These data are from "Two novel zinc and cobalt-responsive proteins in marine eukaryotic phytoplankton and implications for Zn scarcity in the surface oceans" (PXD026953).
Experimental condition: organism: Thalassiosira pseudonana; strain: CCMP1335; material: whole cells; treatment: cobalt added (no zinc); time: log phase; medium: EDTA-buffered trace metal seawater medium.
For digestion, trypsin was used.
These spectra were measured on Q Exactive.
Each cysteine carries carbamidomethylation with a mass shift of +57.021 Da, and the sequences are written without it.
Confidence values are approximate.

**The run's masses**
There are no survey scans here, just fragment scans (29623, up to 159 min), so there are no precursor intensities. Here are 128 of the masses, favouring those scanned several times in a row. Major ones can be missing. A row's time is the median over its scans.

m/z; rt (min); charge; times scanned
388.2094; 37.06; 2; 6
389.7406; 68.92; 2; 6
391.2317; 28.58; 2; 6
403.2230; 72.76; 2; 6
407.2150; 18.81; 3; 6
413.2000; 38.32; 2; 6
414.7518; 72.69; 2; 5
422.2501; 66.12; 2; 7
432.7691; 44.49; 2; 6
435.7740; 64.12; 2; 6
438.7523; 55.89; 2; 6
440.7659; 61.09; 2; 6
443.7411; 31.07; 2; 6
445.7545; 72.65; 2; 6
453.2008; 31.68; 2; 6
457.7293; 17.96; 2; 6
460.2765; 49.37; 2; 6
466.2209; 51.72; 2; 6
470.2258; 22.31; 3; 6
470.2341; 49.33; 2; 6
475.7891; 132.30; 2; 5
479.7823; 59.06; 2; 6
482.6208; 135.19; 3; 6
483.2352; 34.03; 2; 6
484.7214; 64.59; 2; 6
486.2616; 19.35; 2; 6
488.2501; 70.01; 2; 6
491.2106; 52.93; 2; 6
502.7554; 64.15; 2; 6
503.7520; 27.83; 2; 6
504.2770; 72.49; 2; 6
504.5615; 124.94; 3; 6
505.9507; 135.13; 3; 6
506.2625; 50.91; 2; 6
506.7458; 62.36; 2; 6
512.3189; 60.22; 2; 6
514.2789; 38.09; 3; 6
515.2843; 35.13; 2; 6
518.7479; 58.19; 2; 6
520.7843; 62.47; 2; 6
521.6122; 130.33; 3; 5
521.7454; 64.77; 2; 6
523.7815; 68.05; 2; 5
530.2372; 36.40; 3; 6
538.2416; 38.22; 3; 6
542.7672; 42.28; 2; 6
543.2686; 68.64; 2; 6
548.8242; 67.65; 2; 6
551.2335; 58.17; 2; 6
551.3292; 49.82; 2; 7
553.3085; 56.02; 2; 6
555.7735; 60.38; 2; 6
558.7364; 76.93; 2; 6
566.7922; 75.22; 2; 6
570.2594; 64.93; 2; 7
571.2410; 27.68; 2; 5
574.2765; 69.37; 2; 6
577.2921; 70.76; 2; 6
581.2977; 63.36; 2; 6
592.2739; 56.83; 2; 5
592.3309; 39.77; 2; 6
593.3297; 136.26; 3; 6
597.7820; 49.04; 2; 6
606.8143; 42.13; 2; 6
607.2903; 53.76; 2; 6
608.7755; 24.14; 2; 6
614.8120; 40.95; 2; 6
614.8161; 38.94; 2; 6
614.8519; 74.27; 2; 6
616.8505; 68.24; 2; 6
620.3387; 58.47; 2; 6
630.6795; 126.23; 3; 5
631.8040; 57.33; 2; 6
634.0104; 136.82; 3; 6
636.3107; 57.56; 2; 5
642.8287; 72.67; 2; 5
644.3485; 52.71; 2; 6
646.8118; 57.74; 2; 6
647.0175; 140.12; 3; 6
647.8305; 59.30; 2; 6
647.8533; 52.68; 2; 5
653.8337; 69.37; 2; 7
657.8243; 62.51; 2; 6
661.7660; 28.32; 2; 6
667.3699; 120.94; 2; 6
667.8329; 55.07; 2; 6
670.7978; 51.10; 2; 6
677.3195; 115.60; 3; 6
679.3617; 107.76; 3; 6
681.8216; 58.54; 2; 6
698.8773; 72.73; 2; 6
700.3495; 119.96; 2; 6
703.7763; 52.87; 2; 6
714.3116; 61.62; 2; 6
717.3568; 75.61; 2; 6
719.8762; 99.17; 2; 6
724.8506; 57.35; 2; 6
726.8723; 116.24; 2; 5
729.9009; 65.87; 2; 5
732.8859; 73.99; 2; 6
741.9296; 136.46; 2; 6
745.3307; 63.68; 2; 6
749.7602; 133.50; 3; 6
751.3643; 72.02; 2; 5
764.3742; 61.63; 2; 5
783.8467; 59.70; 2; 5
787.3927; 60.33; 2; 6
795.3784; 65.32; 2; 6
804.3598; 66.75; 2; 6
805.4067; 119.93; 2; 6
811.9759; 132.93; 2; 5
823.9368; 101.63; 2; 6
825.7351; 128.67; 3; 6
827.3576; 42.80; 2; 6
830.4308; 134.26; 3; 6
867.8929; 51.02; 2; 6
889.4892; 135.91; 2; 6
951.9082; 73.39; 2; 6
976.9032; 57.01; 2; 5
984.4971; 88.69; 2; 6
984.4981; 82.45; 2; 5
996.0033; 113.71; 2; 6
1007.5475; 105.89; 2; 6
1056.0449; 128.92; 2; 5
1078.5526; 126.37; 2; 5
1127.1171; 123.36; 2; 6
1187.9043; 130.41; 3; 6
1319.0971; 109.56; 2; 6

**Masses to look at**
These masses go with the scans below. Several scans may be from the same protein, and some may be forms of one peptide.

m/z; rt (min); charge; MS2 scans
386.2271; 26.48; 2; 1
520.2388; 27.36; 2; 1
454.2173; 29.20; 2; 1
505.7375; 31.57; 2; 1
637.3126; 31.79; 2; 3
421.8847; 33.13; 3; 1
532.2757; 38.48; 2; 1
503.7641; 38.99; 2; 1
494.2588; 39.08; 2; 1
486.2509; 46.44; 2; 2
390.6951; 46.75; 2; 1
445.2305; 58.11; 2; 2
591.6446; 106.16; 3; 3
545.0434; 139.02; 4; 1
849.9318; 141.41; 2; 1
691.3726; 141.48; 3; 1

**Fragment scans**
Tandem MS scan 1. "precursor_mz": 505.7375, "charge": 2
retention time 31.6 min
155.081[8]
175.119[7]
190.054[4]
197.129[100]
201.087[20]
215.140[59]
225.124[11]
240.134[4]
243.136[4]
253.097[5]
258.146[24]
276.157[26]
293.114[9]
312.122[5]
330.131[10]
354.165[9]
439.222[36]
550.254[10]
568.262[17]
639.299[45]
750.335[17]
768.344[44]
Matched peaks: 276.16 y2 +EK, 439.22 y3 +Y, 568.26 y4 +E, 639.30 y5 +A, 768.34 y6 +E, 243.14 b2 +EI, 258.15 y2-H2O, 550.25 y4-H2O, 750.34 y6-H2O, 225.12 b2-H2O, 354.17 b3-H2O, 215.14 a2, 201.09 internal-EA, 293.11 internal-EY, 312.12 internal-EAE-H2O, 330.13 internal-EAE
Candidates:
  EIEAEYEK	confident
Source protein: Tryptophan synthase (trpAB, B8CEN4, Thalassiosira pseudonana)

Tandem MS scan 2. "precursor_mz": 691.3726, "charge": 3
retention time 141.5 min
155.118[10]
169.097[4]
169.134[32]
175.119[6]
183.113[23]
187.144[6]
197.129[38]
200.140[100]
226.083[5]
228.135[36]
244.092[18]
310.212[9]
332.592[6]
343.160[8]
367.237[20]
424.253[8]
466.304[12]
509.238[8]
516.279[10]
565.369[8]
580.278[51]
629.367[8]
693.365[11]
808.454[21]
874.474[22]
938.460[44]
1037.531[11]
Matched peaks: 509.24 y4, 580.28 y5 +A, 693.37 y6 +L, 938.46 y9 +GST, 1037.53 y10 +V, 874.47 y17++, 228.14 b2 +NL, 424.25 b4 +PV, 516.28 y5-CH4SO, 629.37 y6-CH4SO, 200.14 a2, 169.13 internal-PV-CO, 197.13 internal-PV, 226.08 internal-NE-H2O, 244.09 internal-NE, 310.21 internal-LPV, 343.16 internal-VNE, 367.24 internal-PVIG, 466.30 internal-PVIGV, 565.37 internal-PVIGVV
Candidates:
  NLPVIGVVNEVGSTLANM(+15.99)TK	fairly confident
Source protein: Glutamine--fructose-6-phosphate aminotransferase [isomerizing] (GFA_2, B8CDW8, Thalassiosira pseudonana)

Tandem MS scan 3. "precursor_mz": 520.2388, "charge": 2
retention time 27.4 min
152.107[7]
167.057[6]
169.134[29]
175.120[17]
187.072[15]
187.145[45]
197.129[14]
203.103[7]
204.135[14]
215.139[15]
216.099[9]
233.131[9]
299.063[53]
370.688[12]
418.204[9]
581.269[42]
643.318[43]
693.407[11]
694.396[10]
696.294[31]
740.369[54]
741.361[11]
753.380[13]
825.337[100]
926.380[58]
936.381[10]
Matched peaks: 175.12 y1 +R, 418.20 y3 +NE, 581.27 y4 +Y, 696.29 y5 +D, 825.34 y6 +E, 926.38 y7 +T, 215.14 b2 +LT, 197.13 b2-H2O, 187.15 a2
Candidates:
  LTEDYNER	confident
Source protein: 26S proteasome regulatory subunit (RPN11, B8C0D0, Thalassiosira pseudonana)

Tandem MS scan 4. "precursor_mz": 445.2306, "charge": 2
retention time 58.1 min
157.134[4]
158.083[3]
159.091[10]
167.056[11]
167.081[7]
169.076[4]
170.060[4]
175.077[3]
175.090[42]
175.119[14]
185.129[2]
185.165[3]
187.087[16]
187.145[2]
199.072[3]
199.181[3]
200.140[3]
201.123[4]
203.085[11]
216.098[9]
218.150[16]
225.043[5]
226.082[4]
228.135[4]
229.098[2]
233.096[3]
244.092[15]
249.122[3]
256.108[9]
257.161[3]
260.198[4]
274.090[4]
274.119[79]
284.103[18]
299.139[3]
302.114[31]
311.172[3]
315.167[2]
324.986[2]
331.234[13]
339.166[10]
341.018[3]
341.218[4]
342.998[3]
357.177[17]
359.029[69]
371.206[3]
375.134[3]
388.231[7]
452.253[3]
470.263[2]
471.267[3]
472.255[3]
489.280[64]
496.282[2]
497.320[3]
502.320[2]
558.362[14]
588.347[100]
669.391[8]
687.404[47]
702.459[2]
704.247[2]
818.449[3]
Matched peaks: 175.12 y1 +R, 388.23 y3 +NV, 489.28 y4 +T, 588.35 y5 +V, 302.11 b2 +DW, 257.16 y2-NH3, 371.21 y3-NH3, 471.27 y4-H2O, 472.26 y4-NH3, 284.10 b2-H2O, 274.12 a2, 201.12 internal-VT, 216.10 internal-TN, 315.17 internal-VTN, 159.09 W immonium
Candidates:
  DWVTNVR	leaning
Source protein: Tryptophan synthase (trpAB, B8CEN4, Thalassiosira pseudonana), if the peptide is right

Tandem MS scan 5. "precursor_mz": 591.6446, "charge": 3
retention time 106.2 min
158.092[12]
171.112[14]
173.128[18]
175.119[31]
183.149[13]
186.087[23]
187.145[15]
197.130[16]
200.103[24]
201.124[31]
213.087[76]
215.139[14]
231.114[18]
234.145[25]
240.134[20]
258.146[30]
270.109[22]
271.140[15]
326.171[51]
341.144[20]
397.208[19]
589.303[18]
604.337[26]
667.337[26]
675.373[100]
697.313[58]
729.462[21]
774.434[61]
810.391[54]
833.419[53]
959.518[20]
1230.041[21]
Matched peaks: 234.15 y2 +SK, 604.34 y5 +QEI, 675.37 y6 +A, 774.43 y7 +V, 959.52 y9 +GQ, 589.30 y11++ +AF, 271.14 b3 +AAQ, 667.34 b7, 326.17 internal-PDL, 341.14 internal-QPD, 397.21 internal-PDLA
Candidates:
  AAQPDLAFGQVAQEISK	confident
Source protein: HMG box domain-containing protein (THAPSDRAFT_36592, B8LC25, Thalassiosira pseudonana)

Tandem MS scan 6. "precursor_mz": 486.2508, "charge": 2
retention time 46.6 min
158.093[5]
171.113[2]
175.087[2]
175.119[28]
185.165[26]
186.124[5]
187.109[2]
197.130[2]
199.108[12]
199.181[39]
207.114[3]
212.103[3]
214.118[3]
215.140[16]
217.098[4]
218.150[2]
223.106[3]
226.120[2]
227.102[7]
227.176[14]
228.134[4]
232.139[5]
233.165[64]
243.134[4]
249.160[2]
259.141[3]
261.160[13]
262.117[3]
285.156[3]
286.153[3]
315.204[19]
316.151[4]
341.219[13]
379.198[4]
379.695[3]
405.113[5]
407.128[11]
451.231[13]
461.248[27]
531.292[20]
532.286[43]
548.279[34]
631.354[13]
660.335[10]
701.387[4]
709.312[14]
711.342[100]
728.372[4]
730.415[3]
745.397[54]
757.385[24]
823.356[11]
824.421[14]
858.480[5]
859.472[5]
Matched peaks: 175.12 y1 +R, 461.25 y4 +NAT, 548.28 y5 +S, 711.34 y6 +Y, 824.42 y7 +L, 261.16 b2 +FL, 158.09 y1-NH3, 259.14 y2-NH3, 233.17 a2
Candidates:
  FLYSNATR	confident
Source protein: HMG box domain-containing protein (THAPSDRAFT_36592, B8LC25, Thalassiosira pseudonana)

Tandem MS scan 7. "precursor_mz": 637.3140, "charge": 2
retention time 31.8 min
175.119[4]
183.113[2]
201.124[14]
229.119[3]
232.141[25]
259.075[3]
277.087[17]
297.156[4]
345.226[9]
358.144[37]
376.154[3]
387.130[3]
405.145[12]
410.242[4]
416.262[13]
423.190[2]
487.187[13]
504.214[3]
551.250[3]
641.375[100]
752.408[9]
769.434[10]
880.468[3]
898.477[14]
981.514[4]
Matched peaks: 175.12 y1 +R, 232.14 y2 +G, 345.23 y3 +I, 416.26 y4 +A, 641.38 y6 +PQ, 769.43 y7 +Q, 898.48 y8 +E, 229.12 b2 +EV, 376.15 b3 +M(+15.99), 752.41 y7-NH3, 880.47 y8-H2O, 981.51 y9-CH4SO, 358.14 b3-H2O, 487.19 b4-H2O, 201.12 a2, 259.08 internal-M(+15.99)E-H2O, 277.09 internal-M(+15.99)E, 297.16 internal-PQA, 405.15 internal-M(+15.99)EQ, 410.24 internal-PQAI, 504.21 internal-VM(+15.99)EQ
Candidates:
  EVM(+15.99)EQPQAIGR	confident
Source protein: Glutamine--fructose-6-phosphate aminotransferase [isomerizing] (GFA_2, B8CDW8, Thalassiosira pseudonana)

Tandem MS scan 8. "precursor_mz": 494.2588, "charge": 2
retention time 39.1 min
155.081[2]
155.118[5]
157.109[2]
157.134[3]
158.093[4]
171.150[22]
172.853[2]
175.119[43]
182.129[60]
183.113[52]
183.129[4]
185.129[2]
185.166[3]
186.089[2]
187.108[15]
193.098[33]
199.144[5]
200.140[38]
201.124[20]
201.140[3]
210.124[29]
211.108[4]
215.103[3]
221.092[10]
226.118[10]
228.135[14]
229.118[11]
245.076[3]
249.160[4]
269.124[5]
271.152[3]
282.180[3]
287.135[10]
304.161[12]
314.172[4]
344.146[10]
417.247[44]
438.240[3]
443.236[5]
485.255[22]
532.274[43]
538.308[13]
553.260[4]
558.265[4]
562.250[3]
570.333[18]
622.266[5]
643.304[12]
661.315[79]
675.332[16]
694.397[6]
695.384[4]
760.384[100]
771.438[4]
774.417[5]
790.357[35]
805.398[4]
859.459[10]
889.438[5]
Matched peaks: 175.12 y1 +R, 304.16 y2 +E, 417.25 y3 +I, 532.27 y4 +D, 661.32 y5 +E, 760.38 y6 +V, 859.46 y7 +V, 228.14 b2 +QV, 157.11 y1-H2O, 158.09 y1-NH3, 287.14 y2-NH3, 643.30 y5-H2O, 210.12 b2-H2O, 211.11 b2-NH3, 438.24 b4-H2O, 553.26 b5-H2O, 200.14 a2, 485.26 precursor-H2O++, 171.15 internal-VV-CO, 199.14 internal-VV, 201.12 internal-VE-CO, 229.12 internal-VE, 245.08 internal-ED, 344.15 internal-VED
Candidates:
  QVVEDIER	confident
Source protein: Uncharacterized protein (THAPSDRAFT_21651, B8BX59, Thalassiosira pseudonana)

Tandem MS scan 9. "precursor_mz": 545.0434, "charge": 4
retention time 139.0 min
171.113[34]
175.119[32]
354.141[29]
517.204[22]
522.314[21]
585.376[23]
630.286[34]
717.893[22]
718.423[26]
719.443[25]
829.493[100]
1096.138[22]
Matched peaks: 175.12 y1 +R, 585.38 y5, 829.49 y7 +PF, 717.89 y14++, 354.14 b3 +DTH, 517.20 b4 +Y, 630.29 b5 +L, 171.11 internal-IG
Candidates:
  DTHYLIGSAVGPHPFPTIVR	fairly confident
Source protein: Tryptophan synthase (trpAB, B8CEN4, Thalassiosira pseudonana)

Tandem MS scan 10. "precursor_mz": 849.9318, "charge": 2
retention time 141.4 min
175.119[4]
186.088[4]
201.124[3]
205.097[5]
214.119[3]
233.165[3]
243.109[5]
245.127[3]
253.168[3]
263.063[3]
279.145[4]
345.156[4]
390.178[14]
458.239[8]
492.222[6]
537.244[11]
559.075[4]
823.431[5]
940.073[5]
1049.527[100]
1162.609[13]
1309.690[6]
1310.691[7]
Matched peaks: 175.12 y1 +R, 823.43 y7, 1049.53 y9 +PE, 1162.61 y10 +I, 1309.69 y11 +F, 205.10 b2 +FG, 390.18 b4 +GQ, 537.24 b5 +F, 186.09 internal-GQ, 201.12 internal-LS, 243.11 internal-GGQ, 1310.69 y11 isotope
Candidates:
  FGGQFIPETLSEAFR	fairly confident
Source protein: Tryptophan synthase (trpAB, B8CEN4, Thalassiosira pseudonana)

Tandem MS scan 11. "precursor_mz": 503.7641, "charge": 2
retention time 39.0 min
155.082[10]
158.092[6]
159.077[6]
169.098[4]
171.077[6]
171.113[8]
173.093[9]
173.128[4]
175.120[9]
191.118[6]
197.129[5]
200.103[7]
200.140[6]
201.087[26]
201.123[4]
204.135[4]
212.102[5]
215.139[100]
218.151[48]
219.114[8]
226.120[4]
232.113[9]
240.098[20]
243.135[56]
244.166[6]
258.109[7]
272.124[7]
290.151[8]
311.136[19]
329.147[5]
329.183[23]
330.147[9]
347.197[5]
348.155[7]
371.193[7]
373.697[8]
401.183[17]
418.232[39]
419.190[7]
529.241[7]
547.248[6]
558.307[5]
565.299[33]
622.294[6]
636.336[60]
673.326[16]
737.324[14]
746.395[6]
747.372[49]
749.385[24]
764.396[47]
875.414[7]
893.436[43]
Matched peaks: 218.15 y2 +AK, 347.20 y3 +E, 418.23 y4 +A, 565.30 y5 +F, 636.34 y6 +A, 764.40 y7 +Q, 893.44 y8 +E, 243.14 b2 +IE, 371.19 b3 +Q, 200.14 y2-H2O, 201.12 y2-NH3, 329.18 y3-H2O, 747.37 y7-NH3, 373.70 y7-H2O++, 215.14 a2, 173.09 internal-AE-CO, 191.12 internal-AF-CO, 200.10 internal-QA, 201.09 internal-AE, 219.11 internal-AF, 240.10 internal-EQ-H2O, 258.11 internal-EQ, 272.12 internal-AEA, 290.15 internal-AFA, 311.14 internal-EQA-H2O, 329.15 internal-EQA, 330.15 internal-FAE-H2O, 348.16 internal-FAE, 419.19 internal-AFAE
Candidates:
  IEQAFAEAK	confident
Source protein: Tryptophan synthase (trpAB, B8CEN4, Thalassiosira pseudonana)

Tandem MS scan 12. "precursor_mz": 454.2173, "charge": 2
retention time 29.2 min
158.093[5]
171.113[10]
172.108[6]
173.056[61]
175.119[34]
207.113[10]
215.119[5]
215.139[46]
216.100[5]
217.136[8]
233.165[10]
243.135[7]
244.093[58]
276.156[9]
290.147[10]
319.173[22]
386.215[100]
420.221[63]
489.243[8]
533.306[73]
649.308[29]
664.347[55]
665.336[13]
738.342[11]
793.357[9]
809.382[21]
Matched peaks: 175.12 y1 +R, 319.17 y3 +SG, 420.22 y4 +T, 533.31 y5 +I, 664.35 y6 +M, 173.06 b2 +DG, 244.09 b3 +A, 158.09 y1-NH3, 216.10 a3, 215.14 internal-IT
Candidates:
  DGAMITSGR	confident
Source protein: Uncharacterized protein (THAPSDRAFT_268713, B8BZQ3, Thalassiosira pseudonana)

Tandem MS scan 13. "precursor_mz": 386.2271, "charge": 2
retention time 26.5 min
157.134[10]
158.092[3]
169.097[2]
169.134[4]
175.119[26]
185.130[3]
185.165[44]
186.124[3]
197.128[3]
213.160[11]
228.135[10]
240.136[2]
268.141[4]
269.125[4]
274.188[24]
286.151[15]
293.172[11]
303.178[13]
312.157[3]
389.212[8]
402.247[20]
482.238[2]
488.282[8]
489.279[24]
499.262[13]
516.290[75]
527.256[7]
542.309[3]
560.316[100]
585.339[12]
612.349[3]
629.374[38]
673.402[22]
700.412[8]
Matched peaks: 175.12 y1 +R, 303.18 y2 +Q, 402.25 y3 +V, 516.29 y4 +N, 629.37 y5 +I, 700.41 y6 +A, 158.09 y1-NH3, 286.15 y2-NH3, 499.26 y4-NH3, 612.35 y5-NH3
Candidates:
  AAINVQR	confident
Source protein: Uncharacterized protein (THAPSDRAFT_268713, B8BZQ3, Thalassiosira pseudonana)

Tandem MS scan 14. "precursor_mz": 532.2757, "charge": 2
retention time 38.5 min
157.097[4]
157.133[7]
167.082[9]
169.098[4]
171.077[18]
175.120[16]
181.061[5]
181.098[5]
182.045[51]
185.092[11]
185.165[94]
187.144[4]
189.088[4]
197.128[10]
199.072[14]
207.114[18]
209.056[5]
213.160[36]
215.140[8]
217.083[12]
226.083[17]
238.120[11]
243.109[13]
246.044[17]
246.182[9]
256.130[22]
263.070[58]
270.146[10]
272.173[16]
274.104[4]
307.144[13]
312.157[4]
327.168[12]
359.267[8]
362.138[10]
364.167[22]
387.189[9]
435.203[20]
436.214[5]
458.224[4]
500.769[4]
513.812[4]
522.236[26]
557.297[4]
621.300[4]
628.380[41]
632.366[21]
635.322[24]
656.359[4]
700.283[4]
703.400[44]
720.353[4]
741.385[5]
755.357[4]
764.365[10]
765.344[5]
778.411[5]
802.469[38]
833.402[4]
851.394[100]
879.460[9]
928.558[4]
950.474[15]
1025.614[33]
Matched peaks: 307.14 y2 +CK, 364.17 y3 +G, 435.20 y4 +A, 522.24 y5 +S, 635.32 y6 +L, 764.37 y7 +E, 851.39 y8 +S, 950.47 y9 +V, 213.16 b2 +IV, 185.17 a2
Candidates:
  IVSELSAGCK	confident
Source protein: Tryptophan synthase (trpAB, B8CEN4, Thalassiosira pseudonana)

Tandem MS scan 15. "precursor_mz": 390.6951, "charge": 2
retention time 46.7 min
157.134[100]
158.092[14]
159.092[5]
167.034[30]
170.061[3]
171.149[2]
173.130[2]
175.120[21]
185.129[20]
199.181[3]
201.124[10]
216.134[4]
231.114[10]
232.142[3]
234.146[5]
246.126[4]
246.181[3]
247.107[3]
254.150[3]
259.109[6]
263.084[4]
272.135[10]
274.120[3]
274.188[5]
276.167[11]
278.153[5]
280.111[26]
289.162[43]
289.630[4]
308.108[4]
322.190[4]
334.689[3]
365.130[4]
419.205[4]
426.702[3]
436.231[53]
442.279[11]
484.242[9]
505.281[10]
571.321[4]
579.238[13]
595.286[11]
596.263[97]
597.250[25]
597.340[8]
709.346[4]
Matched peaks: 175.12 y1 +R, 232.14 y2 +G, 289.16 y3 +G, 436.23 y4 +F, 596.26 y5 +C, 709.35 y6 +L, 185.13 b2 +AL, 158.09 y1-NH3, 272.14 y3-NH3, 419.21 y4-NH3, 579.24 y5-NH3, 157.13 a2, 246.13 internal-LC-CO, 274.12 internal-LC, 280.11 internal-CF-CO, 308.11 internal-CF, 365.13 internal-CFG
Candidates:
  ALCFGGR	confident
Source protein: Glutamine--fructose-6-phosphate aminotransferase [isomerizing] (GFA_2, B8CDW8, Thalassiosira pseudonana)

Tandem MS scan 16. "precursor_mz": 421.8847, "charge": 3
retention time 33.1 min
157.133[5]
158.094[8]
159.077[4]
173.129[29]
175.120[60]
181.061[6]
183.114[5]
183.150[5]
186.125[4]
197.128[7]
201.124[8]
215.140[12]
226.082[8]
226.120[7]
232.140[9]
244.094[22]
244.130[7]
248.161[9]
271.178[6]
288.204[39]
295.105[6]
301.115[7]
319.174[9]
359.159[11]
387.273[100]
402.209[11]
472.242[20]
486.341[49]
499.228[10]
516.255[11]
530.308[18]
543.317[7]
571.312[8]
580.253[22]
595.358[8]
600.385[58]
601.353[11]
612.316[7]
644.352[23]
Matched peaks: 175.12 y1 +R, 232.14 y2 +G, 319.17 y3 +S, 580.25 y5 +NM(+15.99), 244.13 b2 +DK, 359.16 b3 +D, 472.24 b4 +I, 571.31 b5 +V, 158.09 y1-NH3, 402.21 y4-CH4SO, 516.26 y5-CH4SO, 226.12 b2-H2O, 543.32 a5
Candidates:
  DKDIVINM(+15.99)SGR	confident
Source protein: Tryptophan synthase (trpAB, B8CEN4, Thalassiosira pseudonana)

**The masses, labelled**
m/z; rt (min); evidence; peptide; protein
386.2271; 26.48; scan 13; AAINVQR; Uncharacterized protein (B8BZQ3)
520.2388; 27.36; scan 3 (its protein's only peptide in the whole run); LTEDYNER; RPN11 (rests on one peptide)
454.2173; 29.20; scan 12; DGAMITSGR; Uncharacterized protein (B8BZQ3)
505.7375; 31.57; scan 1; EIEAEYEK; trpAB
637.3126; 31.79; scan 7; EVM(+15.99)EQPQAIGR; Glutamine--fructose-6-phosphate aminotransferase [isomerizing] (B8CDW8)
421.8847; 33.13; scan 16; DKDIVINM(+15.99)SGR; trpAB
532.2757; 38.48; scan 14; IVSELSAGCK; trpAB
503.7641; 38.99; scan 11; IEQAFAEAK; trpAB
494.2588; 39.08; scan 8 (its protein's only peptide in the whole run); QVVEDIER; Uncharacterized protein (B8BX59) (rests on one peptide)
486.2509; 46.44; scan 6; FLYSNATR; HMG box domain-containing protein (B8LC25)
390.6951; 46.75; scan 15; ALCFGGR; Glutamine--fructose-6-phosphate aminotransferase [isomerizing] (B8CDW8)
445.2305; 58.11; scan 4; DWVTNVR (uncertain); trpAB, if the peptide is right
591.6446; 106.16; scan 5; AAQPDLAFGQVAQEISK; HMG box domain-containing protein (B8LC25)
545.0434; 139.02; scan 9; DTHYLIGSAVGPHPFPTIVR; trpAB
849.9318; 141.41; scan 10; FGGQFIPETLSEAFR; trpAB
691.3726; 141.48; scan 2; NLPVIGVVNEVGSTLANM(+15.99)TK; Glutamine--fructose-6-phosphate aminotransferase [isomerizing] (B8CDW8)

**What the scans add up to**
- Scans 1, 9, 10, 11, 14 and 16: 6 peptides of Tryptophan synthase (trpAB, B8CEN4, Thalassiosira pseudonana). These scans cover residues 15-23, 269-278, 301-323, 473-492 and 659-669 of its 684 residues. Scan 4 may belong here too.
- Scans 2, 7 and 15: 3 peptides of Glutamine--fructose-6-phosphate aminotransferase [isomerizing] (GFA_2, B8CDW8, Thalassiosira pseudonana). These scans cover residues 342-359 and 458-477 of its 705 residues.
- Scans 5 and 6: 2 peptides of HMG box domain-containing protein (THAPSDRAFT_36592, B8LC25, Thalassiosira pseudonana). These scans cover residues 19-26 and 31-47 of its 81 residues.
- Scans 12 and 13: 2 peptides of Uncharacterized protein (THAPSDRAFT_268713, B8BZQ3, Thalassiosira pseudonana). These scans cover residues 50-58 and 309-315 of its 327 residues.